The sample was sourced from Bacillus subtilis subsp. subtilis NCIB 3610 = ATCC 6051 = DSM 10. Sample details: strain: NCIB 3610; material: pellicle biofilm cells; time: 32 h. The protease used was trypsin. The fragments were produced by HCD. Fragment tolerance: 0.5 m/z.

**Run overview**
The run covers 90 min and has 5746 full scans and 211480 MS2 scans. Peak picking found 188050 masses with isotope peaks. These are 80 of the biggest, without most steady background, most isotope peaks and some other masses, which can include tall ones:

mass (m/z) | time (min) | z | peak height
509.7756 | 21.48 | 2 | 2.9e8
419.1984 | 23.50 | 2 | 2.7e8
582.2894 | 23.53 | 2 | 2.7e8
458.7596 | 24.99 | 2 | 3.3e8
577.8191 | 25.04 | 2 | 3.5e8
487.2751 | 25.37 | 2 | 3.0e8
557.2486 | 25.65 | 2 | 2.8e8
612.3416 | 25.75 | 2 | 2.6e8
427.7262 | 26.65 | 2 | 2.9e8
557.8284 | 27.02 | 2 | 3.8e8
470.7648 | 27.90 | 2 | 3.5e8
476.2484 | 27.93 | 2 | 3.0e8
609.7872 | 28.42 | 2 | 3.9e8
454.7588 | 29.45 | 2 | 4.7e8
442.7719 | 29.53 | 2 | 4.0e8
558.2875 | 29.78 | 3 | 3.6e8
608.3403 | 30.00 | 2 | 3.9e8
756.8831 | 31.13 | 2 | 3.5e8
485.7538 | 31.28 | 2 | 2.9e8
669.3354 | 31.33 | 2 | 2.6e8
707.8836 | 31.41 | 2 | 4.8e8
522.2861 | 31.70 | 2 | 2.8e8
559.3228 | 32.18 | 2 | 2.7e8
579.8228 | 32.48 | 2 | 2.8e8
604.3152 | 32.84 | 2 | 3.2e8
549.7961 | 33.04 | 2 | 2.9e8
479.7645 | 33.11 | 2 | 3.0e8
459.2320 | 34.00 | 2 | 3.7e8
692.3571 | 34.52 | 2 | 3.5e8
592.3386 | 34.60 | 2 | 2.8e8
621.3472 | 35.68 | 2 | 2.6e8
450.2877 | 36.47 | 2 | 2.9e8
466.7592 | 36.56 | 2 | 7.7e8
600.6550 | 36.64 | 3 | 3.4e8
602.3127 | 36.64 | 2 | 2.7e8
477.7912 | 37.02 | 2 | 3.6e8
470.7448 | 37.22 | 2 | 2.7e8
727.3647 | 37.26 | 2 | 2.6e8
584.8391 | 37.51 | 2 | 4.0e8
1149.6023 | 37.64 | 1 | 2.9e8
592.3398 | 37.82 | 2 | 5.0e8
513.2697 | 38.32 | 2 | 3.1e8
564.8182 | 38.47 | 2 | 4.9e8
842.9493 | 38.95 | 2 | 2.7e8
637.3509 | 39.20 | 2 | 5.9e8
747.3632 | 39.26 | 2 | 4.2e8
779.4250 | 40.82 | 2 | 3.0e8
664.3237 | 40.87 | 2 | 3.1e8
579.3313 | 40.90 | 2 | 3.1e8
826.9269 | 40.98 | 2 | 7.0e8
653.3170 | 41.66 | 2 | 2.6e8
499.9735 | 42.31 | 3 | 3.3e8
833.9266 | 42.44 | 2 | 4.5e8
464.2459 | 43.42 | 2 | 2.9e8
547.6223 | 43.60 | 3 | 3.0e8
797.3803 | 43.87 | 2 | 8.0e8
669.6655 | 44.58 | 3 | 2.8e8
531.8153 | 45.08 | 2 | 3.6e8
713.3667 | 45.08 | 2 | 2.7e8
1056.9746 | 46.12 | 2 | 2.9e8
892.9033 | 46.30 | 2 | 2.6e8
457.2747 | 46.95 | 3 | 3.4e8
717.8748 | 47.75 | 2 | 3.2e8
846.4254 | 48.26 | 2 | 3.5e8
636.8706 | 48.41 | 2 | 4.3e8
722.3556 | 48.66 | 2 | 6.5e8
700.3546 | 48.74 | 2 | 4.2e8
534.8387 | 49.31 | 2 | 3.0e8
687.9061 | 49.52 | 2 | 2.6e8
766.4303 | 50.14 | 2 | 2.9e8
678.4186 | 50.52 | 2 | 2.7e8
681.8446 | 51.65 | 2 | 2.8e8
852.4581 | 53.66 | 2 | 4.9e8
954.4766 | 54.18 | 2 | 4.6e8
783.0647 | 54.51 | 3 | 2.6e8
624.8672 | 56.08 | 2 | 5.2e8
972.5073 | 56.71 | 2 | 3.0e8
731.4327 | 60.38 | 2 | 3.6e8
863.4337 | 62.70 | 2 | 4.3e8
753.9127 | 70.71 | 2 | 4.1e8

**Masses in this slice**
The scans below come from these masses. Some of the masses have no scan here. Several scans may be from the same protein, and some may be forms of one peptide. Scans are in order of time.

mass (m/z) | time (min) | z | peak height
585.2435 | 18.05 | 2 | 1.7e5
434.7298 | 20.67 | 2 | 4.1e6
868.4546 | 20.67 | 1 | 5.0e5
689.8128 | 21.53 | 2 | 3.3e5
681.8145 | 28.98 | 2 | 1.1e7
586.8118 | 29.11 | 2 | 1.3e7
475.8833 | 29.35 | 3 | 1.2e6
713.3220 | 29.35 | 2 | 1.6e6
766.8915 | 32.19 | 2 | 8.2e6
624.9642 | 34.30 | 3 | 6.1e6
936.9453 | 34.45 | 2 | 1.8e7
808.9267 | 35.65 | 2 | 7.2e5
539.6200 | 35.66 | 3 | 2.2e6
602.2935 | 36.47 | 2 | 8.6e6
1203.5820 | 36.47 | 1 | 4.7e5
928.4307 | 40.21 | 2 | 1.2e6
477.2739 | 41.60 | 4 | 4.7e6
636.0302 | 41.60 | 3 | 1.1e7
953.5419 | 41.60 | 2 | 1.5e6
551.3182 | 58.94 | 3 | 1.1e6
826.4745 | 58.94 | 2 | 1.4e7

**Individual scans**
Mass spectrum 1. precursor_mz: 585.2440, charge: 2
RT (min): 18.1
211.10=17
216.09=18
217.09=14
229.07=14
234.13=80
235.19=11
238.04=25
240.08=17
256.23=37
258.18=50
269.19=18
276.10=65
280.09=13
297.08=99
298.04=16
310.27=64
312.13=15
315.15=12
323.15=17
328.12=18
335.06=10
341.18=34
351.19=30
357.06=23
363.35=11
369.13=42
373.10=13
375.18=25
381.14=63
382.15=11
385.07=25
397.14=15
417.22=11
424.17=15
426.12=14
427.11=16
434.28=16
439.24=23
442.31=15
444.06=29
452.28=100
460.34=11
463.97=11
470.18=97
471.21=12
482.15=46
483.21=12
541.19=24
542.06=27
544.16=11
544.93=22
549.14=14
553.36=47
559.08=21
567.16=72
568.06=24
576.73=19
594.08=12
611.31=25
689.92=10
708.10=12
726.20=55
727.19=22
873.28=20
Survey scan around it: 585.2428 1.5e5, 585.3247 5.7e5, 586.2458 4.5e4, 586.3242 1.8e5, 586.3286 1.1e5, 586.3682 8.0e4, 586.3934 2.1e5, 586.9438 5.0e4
Rank 1: no confident match

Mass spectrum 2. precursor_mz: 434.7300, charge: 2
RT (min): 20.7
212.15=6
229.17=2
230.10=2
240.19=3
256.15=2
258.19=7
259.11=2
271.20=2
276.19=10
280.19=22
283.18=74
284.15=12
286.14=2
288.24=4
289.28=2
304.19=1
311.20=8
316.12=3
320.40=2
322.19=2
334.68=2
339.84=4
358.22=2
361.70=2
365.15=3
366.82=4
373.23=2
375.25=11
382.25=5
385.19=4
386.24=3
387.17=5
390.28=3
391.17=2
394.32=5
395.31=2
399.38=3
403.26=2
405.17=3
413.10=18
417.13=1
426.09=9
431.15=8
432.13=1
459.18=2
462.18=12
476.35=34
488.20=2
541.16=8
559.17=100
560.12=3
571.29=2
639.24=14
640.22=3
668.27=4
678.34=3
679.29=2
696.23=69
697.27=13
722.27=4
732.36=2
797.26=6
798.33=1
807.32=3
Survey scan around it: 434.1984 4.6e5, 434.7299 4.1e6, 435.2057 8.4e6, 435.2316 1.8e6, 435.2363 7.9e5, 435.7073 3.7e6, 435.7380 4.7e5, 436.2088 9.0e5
Rank 1: ATGYTSIR - 0.95
Source protein: General stress protein 18 (yfkM, P80876)
Peak assignments:
212.15 → b3-H2O
288.24 → y2
365.15 → a4
375.25 → y3
476.35 → y4
639.24 → y5
640.22 → y5 iso1
678.34 → y6-H2O
696.23 → y6
697.27 → y6 iso1
797.26 → y7
798.33 → y7 iso1

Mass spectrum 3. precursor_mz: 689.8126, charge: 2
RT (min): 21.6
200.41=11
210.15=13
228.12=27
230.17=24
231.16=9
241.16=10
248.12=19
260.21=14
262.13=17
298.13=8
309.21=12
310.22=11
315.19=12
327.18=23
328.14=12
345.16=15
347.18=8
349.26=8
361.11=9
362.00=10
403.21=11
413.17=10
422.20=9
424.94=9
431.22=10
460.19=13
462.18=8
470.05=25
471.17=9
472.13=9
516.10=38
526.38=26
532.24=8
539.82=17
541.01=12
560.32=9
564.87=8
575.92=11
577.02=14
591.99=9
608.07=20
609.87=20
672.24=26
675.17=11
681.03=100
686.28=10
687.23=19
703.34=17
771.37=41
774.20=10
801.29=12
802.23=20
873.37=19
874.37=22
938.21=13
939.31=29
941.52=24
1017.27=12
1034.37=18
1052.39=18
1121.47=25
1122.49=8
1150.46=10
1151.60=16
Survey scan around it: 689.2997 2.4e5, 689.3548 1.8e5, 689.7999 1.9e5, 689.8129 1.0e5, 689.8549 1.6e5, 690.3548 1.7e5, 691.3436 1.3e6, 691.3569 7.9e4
Rank 1: VDM(+15.99)ENAGADVVDK - 0.90
Source protein: General stress protein 18 (yfkM, P80876)
Peak assignments:
262.13 → y2
361.11 → y3
362.00 → b3
460.19 → y4
681.03 → parent-H2O²⁺
703.34 → y7

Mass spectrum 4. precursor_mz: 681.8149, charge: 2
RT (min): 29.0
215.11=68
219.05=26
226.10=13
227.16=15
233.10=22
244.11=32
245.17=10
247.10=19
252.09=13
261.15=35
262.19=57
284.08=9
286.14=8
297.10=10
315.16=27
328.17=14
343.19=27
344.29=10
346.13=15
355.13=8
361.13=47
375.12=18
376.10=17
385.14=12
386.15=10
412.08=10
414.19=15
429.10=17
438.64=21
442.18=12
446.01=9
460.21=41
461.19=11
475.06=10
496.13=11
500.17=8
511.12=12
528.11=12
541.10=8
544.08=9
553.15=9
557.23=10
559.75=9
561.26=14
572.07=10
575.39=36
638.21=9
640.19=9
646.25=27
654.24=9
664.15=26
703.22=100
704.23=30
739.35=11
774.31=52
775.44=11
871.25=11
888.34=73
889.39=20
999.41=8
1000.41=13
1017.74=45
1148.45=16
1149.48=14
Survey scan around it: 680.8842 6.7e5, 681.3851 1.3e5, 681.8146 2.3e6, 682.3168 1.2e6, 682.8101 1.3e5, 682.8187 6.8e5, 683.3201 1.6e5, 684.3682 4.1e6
Compared with scan 3, the neutral mass is about 16.00 Da lighter. Shared peaks include that scan's y2, y3, y4 and y7. Shifted by that mass: that scan's b3 to 346.13.
Rank 1: VDMENAGADVVDK - 0.99
Source protein: General stress protein 18 (yfkM, P80876)
Peak assignments:
215.11 → b2
262.19 → y2
346.13 → b3
361.13 → y3
442.18 → y4-H2O
460.21 → y4
461.19 → y4 iso1
475.06 → b4
557.23 → y5-H2O
561.26 → a5
572.07 → b5-NH3
646.25 → y6
703.22 → y7
704.23 → y7 iso1
774.31 → y8
775.44 → y8 iso1
888.34 → y9
889.39 → y9 iso1
999.41 → y10-H2O
1000.41 → y10-NH3
1148.45 → y11
1149.48 → y11 iso1

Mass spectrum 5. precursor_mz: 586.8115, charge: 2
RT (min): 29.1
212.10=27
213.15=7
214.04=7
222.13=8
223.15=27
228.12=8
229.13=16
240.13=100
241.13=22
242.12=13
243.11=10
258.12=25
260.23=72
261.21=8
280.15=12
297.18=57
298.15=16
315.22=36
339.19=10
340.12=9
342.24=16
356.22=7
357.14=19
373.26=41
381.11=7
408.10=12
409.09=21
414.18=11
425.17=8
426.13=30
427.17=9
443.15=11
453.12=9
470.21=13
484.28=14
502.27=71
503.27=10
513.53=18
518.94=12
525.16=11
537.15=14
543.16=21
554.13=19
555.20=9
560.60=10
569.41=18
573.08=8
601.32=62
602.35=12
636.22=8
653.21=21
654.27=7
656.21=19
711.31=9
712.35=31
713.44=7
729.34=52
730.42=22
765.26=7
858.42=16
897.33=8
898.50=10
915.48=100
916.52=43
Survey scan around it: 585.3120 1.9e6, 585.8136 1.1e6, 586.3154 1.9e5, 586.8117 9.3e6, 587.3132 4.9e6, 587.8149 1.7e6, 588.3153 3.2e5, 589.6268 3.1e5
Rank 1: EQGEQVEIIK - 0.99
Source protein: ATP phosphoribosyltransferase (hisG, O34520)
Peak assignments:
240.13 → b2-H2O
258.12 → b2
260.23 → y2
297.18 → b3-H2O
315.22 → b3
373.26 → y3
426.13 → b4-H2O
484.28 → y4-H2O
502.27 → y4
503.27 → y4 iso1
554.13 → b5-H2O
601.32 → y5
602.35 → y5 iso1
653.21 → b6-H2O
729.34 → y6
730.42 → y6 iso1
858.42 → y7
897.33 → y8-H2O
898.50 → y8-NH3
915.48 → y8
916.52 → y8 iso1

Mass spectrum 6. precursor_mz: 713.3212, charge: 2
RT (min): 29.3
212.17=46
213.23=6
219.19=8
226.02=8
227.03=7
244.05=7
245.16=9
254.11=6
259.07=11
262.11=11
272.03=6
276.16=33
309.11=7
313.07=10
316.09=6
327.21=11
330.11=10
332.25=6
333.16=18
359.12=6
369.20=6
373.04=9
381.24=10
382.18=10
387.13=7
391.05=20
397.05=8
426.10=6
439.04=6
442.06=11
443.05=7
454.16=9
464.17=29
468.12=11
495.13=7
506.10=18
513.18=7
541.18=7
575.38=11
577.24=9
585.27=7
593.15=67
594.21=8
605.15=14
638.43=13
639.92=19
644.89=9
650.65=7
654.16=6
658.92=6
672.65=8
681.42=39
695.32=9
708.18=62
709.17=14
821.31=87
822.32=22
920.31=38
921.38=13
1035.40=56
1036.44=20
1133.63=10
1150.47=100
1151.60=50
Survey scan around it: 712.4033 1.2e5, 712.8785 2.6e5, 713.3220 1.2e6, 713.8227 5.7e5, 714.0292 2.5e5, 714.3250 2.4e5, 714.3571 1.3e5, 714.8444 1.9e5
Rank 1: M(+15.99)KDDVIDEMASR - 0.99
Source protein: ATP phosphoribosyltransferase (hisG, O34520)
Peak assignments:
244.05 → y2-H2O
259.07 → b2-NH3
262.11 → y2
276.16 → b2
316.09 → y3-NH3
333.16 → y3
373.04 → b3-H2O
391.05 → b3
464.17 → y4
506.10 → b4
577.24 → a5
593.15 → y5
594.21 → y5 iso1
605.15 → b5
639.92 → y11²⁺
708.18 → y6
709.17 → y6 iso1
821.31 → y7
822.32 → y7 iso1
920.31 → y8
921.38 → y8 iso1
1035.40 → y9
1036.44 → y9 iso1
1150.47 → y10
1151.60 → y10 iso1

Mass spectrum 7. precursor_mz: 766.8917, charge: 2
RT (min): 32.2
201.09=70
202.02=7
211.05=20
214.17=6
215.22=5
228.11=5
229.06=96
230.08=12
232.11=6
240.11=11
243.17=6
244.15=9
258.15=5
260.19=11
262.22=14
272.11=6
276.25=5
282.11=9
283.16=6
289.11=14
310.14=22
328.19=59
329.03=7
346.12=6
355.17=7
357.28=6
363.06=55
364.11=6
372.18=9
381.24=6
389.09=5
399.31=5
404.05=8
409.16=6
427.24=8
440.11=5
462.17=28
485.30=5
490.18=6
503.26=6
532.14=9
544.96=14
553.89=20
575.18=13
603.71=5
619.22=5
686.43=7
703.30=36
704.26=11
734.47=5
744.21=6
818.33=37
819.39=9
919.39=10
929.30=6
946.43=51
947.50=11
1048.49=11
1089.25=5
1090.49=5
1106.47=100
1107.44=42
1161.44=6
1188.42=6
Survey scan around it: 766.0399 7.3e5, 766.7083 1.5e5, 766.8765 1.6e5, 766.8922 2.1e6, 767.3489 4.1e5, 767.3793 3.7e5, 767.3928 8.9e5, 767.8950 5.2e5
Rank 1: EVVVC(+57.02)QDQLVTSR - 0.99
Source protein: General stress protein 18 (yfkM, P80876)
Peak assignments:
201.09 → a2
211.05 → b2-H2O
229.06 → b2
244.15 → y2-H2O
262.22 → y2
310.14 → b3-H2O
328.19 → b3
346.12 → y3-NH3
363.06 → y3
364.11 → y3 iso1
399.31 → a4
409.16 → b4-H2O
427.24 → b4
462.17 → y4
553.89 → y9²⁺
575.18 → y5
703.30 → y6
704.26 → y6 iso1
818.33 → y7
819.39 → y7 iso1
929.30 → y8-NH3
946.43 → y8
947.50 → y8 iso1
1106.47 → y9
1107.44 → y9 iso1
1188.42 → y10-NH3

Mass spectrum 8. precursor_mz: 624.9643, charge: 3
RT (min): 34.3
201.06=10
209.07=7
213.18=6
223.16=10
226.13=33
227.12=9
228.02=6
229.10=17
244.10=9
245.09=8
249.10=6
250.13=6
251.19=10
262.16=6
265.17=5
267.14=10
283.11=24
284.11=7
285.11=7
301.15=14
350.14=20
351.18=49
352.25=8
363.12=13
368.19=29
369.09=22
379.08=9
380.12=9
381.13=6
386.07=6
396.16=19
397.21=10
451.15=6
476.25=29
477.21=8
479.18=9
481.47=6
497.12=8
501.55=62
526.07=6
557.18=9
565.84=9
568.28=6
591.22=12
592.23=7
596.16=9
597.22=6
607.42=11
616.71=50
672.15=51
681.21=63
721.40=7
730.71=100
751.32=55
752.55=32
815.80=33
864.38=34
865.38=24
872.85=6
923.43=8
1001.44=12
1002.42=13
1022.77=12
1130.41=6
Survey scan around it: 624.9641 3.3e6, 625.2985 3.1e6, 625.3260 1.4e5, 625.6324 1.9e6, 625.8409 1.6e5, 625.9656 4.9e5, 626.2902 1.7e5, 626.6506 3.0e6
Rank 1: ENGLVETEHIC(+57.02)DITSR - 0.99
Source protein: ATP phosphoribosyltransferase (hisG, O34520)
Peak assignments:
226.13 → b2-H2O
244.10 → b2
262.16 → y2
283.11 → b3-H2O
301.15 → b3
363.12 → y3
396.16 → b4-H2O
476.25 → y4
477.21 → y4 iso1
501.55 → y8²⁺
557.18 → y9-NH3²⁺ or y9-H2O²⁺
565.84 → y9²⁺
591.22 → y5
607.42 → y10-H2O²⁺
616.71 → y10²⁺
681.21 → y11²⁺
721.40 → y12-H2O²⁺
730.71 → y12²⁺
751.32 → y6
815.80 → y14²⁺
864.38 → y7
865.38 → y7 iso1
872.85 → y15²⁺
1001.44 → y8
1130.41 → y9

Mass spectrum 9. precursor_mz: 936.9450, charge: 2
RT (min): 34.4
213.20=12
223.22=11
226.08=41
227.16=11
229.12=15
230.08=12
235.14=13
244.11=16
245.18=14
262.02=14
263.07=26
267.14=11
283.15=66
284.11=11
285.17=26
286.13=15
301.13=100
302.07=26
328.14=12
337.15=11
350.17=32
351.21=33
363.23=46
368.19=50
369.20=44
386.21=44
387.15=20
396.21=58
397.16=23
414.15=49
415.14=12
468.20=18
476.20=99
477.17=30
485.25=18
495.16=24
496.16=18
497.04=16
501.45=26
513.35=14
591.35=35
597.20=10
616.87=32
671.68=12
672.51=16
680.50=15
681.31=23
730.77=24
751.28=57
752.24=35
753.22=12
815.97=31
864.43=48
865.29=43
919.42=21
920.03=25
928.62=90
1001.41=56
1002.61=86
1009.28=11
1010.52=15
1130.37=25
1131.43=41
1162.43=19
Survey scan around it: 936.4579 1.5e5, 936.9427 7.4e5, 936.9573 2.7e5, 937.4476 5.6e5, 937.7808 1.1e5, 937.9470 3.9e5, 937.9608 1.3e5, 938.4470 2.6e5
The same neutral mass as scan 8, in a different charge state and at about the same time. Recurring here: that scan's y3, y4, y5, y6, y7, y8, y8²⁺ and y9.
Rank 1: ENGLVETEHIC(+57.02)DITSR - 0.99
Source protein: ATP phosphoribosyltransferase (hisG, O34520)
Peak assignments:
226.08 → b2-H2O
244.11 → b2
262.02 → y2
283.15 → b3-H2O
301.13 → b3
363.23 → y3
386.21 → a4
396.21 → b4-H2O
414.15 → b4
415.14 → b4 iso1
476.20 → y4
477.17 → y4 iso1
485.25 → a5
495.16 → b5-H2O
501.45 → y8²⁺
513.35 → b5
591.35 → y5
751.28 → y6
752.24 → y6 iso1
864.43 → y7
1001.41 → y8
1009.28 → b9
1130.37 → y9

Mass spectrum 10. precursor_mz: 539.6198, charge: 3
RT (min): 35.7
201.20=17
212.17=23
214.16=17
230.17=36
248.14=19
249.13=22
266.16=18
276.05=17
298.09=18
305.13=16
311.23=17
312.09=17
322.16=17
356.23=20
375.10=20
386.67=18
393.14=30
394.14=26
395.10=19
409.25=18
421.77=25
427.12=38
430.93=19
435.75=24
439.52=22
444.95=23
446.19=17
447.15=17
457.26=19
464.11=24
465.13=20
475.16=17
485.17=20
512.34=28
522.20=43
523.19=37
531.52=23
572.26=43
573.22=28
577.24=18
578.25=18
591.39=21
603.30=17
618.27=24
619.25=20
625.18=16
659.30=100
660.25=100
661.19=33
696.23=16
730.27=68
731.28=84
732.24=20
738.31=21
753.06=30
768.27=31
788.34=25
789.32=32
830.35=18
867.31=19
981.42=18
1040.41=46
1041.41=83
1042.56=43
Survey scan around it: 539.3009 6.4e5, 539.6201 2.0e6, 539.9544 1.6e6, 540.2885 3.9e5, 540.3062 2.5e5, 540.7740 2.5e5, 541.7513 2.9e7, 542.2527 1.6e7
Rank 1: IATKYPNVASSYFR - 0.99
Source protein: ATP phosphoribosyltransferase (hisG, O34520)
Peak assignments:
305.13 → y2-NH3
322.16 → y2
485.17 → y3
572.26 → y4
577.24 → b5
659.30 → y5
730.27 → y6
788.34 → b7
1040.41 → y9

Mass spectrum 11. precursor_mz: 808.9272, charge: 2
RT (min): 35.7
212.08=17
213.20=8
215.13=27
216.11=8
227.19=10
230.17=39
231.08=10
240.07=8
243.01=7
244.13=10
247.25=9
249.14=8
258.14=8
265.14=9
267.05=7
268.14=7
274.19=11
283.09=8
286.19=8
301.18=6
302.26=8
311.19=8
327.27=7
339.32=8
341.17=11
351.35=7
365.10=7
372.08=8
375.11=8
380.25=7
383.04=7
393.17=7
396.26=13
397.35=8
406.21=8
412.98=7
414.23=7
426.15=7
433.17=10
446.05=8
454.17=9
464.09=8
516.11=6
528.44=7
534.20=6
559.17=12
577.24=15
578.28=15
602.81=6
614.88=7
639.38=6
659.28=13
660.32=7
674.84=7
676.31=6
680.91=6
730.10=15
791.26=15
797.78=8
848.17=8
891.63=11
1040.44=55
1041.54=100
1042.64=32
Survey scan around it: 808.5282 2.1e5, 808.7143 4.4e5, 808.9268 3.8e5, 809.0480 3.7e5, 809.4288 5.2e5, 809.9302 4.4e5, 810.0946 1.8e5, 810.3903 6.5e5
The same neutral mass as scan 10, in a different charge state and at about the same time. The peaks in common include that scan's b5, y5, y6 and y9.
Rank 1: IATKYPNVASSYFR - 0.90
Source protein: ATP phosphoribosyltransferase (hisG, O34520)
Peak assignments:
258.14 → a3
286.19 → b3
396.26 → b4-H2O
414.23 → b4
559.17 → b5-H2O
577.24 → b5
659.28 → y5
660.32 → y5 iso1
730.10 → y6
1040.44 → y9

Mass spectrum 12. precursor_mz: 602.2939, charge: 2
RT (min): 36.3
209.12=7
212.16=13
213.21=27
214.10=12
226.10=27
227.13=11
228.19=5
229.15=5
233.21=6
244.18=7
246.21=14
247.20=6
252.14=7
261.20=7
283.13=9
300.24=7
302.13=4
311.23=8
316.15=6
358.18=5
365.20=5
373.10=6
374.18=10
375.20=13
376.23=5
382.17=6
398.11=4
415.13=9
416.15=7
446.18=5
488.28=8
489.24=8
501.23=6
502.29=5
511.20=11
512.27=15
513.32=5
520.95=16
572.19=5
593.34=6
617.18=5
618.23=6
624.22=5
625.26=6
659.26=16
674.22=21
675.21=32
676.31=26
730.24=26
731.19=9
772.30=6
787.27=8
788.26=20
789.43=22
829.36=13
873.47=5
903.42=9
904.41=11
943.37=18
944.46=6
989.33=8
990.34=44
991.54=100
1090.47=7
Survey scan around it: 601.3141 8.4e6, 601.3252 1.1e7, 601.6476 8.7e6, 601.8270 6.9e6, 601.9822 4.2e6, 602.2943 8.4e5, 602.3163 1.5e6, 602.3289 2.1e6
Against scan 10, the neutral mass is about 413.26 Da lighter. Shared peaks include scan 10's y4, y5 and y6. Moved by the same mass: that scan's b7 to 375.20 (b3 here).
Rank 1: YPNVASSYFR - 0.99
Source protein: ATP phosphoribosyltransferase (hisG, O34520)
Peak assignments:
233.21 → a2
261.20 → b2
358.18 → b3-NH3
375.20 → b3
376.23 → b3 iso1
415.13 → y7²⁺
446.18 → a4
520.95 → y9²⁺
572.19 → y4
593.34 → parent-H2O²⁺
659.26 → y5
730.24 → y6
731.19 → y6 iso1
829.36 → y7
943.37 → y8
944.46 → y8 iso1

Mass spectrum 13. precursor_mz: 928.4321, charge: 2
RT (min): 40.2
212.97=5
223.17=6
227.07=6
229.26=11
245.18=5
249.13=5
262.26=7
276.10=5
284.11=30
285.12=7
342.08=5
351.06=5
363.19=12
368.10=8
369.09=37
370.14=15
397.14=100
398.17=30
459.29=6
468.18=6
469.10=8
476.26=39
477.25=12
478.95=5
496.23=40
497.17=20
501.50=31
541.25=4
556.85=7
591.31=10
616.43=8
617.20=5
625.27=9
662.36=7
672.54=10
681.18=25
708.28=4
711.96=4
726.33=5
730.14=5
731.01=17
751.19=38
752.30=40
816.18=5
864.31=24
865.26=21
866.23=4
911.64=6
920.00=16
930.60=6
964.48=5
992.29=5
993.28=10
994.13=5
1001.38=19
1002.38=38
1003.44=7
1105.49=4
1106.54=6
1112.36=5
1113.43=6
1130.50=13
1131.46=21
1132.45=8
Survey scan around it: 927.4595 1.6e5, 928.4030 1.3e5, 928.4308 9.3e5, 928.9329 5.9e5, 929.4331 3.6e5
Compared with scan 8, the neutral mass is about 17.02 Da lighter. Shared peaks include that scan's y4, y5, y6, y7, y8, y8²⁺, y9 and y10²⁺. Moved by the same mass: that scan's b2 to 227.07, b3 to 284.11.
Rank 1: EN(-17.03)GLVETEHIC(+57.02)DITSR - 0.70
Source protein: ATP phosphoribosyltransferase (hisG, O34520), if the peptide is right
Peak assignments:
227.07 → b2
245.18 → y2-NH3
262.26 → y2
284.11 → b3
363.19 → y3
369.09 → a4
397.14 → b4
398.17 → b4 iso1
459.29 → y4-NH3
468.18 → a5
476.26 → y4
477.25 → y4 iso1
496.23 → b5
501.50 → y8²⁺
591.31 → y5
616.43 → y10²⁺
625.27 → b6
708.28 → b7-H2O
726.33 → b7
751.19 → y6
864.31 → y7
964.48 → a9
992.29 → b9
1001.38 → y8
1105.49 → b10
1113.43 → y9-NH3
1130.50 → y9

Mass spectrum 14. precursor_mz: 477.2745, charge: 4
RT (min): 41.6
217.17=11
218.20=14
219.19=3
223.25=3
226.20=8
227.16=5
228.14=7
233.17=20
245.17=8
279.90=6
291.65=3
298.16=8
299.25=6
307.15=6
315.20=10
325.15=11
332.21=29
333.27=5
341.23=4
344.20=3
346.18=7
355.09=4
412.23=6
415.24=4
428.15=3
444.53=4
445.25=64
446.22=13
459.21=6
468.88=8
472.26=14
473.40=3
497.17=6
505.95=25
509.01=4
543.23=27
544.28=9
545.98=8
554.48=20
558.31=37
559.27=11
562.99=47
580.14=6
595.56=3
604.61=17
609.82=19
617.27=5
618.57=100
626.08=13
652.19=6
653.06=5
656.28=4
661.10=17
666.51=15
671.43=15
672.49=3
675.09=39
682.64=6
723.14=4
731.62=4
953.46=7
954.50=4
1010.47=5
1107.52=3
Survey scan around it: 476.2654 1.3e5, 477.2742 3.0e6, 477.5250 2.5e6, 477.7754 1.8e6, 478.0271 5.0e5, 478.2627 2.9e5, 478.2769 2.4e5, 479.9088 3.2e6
Rank 1: KPVFAIC(+57.02)HGPQLLINAK - 0.99
Source protein: General stress protein 18 (yfkM, P80876)
Peak assignments:
218.20 → y2
223.25 → y4²⁺
226.20 → b2
307.15 → b3-H2O
315.20 → y3-NH3
325.15 → b3
332.21 → y3
445.25 → y4
446.22 → y4 iso1
472.26 → b4
473.40 → b4 iso1
505.95 → b9²⁺
543.23 → b5
544.28 → b5 iso1
545.98 → y10²⁺
554.48 → b10²⁺
558.31 → y5
559.27 → y5 iso1
618.57 → b11²⁺
626.08 → y11²⁺
656.28 → b6
671.43 → y6
672.49 → y6 iso1
675.09 → b12²⁺
731.62 → b13²⁺
1010.47 → b9
1107.52 → b10

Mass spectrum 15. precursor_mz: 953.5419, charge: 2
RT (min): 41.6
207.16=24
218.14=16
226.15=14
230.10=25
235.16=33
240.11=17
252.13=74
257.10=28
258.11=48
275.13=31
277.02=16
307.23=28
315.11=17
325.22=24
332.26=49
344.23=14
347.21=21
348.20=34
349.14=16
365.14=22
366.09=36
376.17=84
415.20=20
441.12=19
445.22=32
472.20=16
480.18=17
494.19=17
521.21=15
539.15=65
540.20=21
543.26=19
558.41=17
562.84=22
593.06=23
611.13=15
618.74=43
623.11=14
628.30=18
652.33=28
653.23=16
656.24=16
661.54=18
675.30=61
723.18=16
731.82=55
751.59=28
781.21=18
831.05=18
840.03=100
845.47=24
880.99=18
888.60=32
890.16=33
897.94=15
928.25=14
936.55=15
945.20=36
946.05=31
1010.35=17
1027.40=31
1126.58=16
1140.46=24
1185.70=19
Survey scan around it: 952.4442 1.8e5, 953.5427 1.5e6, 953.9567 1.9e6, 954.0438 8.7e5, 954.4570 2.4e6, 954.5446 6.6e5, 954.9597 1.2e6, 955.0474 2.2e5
Same neutral mass as scan 14, in a different charge state and at about the same time. The peaks in common include that scan's b4, b5, b6, b9, y2, y3, y4 and y5.
Rank 1: KPVFAIC(+57.02)HGPQLLINAK - 0.99
Source protein: General stress protein 18 (yfkM, P80876)
Peak assignments:
218.14 → y2
226.15 → b2
307.23 → b3-H2O
315.11 → y3-NH3
325.22 → b3
332.26 → y3
445.22 → y4
472.20 → b4
543.26 → b5
558.41 → y5
628.30 → a6
656.24 → b6
936.55 → b8-NH3 or y9-NH3
1010.35 → b9

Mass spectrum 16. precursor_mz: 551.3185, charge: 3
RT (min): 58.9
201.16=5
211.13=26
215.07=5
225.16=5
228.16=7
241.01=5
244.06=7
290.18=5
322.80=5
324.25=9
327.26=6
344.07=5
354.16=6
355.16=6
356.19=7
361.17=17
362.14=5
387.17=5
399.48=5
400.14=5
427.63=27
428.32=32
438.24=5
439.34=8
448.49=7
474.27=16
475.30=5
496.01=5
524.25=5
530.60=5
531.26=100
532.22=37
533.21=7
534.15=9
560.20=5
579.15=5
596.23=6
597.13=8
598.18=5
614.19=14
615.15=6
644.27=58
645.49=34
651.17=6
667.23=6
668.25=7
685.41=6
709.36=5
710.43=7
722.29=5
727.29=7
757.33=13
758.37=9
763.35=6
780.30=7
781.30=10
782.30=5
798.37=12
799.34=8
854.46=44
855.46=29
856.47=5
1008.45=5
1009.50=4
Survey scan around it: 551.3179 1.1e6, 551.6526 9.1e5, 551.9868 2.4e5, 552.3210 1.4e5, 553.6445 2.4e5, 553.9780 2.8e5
Rank 1: LNGSIELAPLIGLADR - 0.99
Source protein: ATP phosphoribosyltransferase (hisG, O34520)
Peak assignments:
211.13 → b2-NH3
228.16 → b2
290.18 → y2
354.16 → b4-H2O
361.17 → y3
362.14 → y3 iso1
427.63 → y8²⁺
474.27 → y4
475.30 → y4 iso1
531.26 → y5
532.22 → y5 iso1
596.23 → b6-H2O
597.13 → b6-NH3
614.19 → b6
615.15 → b6 iso1
644.27 → y6
709.36 → b7-H2O
727.29 → b7
757.33 → y7
781.30 → b8-NH3
782.30 → b8-NH3 iso1
798.37 → b8
799.34 → b8 iso1
854.46 → y8
855.46 → y8 iso1
1008.45 → b10

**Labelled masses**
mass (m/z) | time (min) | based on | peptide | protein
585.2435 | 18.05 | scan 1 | not assigned | -
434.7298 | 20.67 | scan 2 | ATGYTSIR | yfkM
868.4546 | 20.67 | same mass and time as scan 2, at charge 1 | ATGYTSIR | yfkM
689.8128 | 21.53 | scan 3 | VDM(+15.99)ENAGADVVDK | yfkM
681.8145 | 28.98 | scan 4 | VDMENAGADVVDK | yfkM
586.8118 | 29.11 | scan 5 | EQGEQVEIIK | hisG
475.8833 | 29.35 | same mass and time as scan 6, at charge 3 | M(+15.99)KDDVIDEMASR | hisG
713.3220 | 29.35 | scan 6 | M(+15.99)KDDVIDEMASR | hisG
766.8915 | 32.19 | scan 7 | EVVVC(+57.02)QDQLVTSR | yfkM
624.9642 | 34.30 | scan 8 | ENGLVETEHIC(+57.02)DITSR | hisG
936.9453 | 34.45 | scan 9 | ENGLVETEHIC(+57.02)DITSR | hisG
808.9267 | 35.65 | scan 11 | IATKYPNVASSYFR | hisG
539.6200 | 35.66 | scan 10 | IATKYPNVASSYFR | hisG
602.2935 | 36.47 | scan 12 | YPNVASSYFR | hisG
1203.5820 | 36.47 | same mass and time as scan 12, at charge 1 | YPNVASSYFR | hisG
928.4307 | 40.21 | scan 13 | EN(-17.03)GLVETEHIC(+57.02)DITSR (uncertain) | hisG, if the peptide is right
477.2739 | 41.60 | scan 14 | KPVFAIC(+57.02)HGPQLLINAK | yfkM
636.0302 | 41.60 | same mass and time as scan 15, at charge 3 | KPVFAIC(+57.02)HGPQLLINAK | yfkM
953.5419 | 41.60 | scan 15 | KPVFAIC(+57.02)HGPQLLINAK | yfkM
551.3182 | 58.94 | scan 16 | LNGSIELAPLIGLADR | hisG
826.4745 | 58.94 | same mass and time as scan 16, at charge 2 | LNGSIELAPLIGLADR | hisG

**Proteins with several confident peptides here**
- Scans 2, 3, 4, 7, 14 and 15: 4 peptides of General stress protein 18 (yfkM, P80876). These scans cover residues 98-114 and 121-154 of its 172 residues.
- Scans 5, 6, 8, 9, 10, 11, 12 and 16: 6 peptides of ATP phosphoribosyltransferase (hisG, O34520). These scans cover residues 114-153, 166-181 and 191-202 of its 213 residues. Scan 13 may belong here too.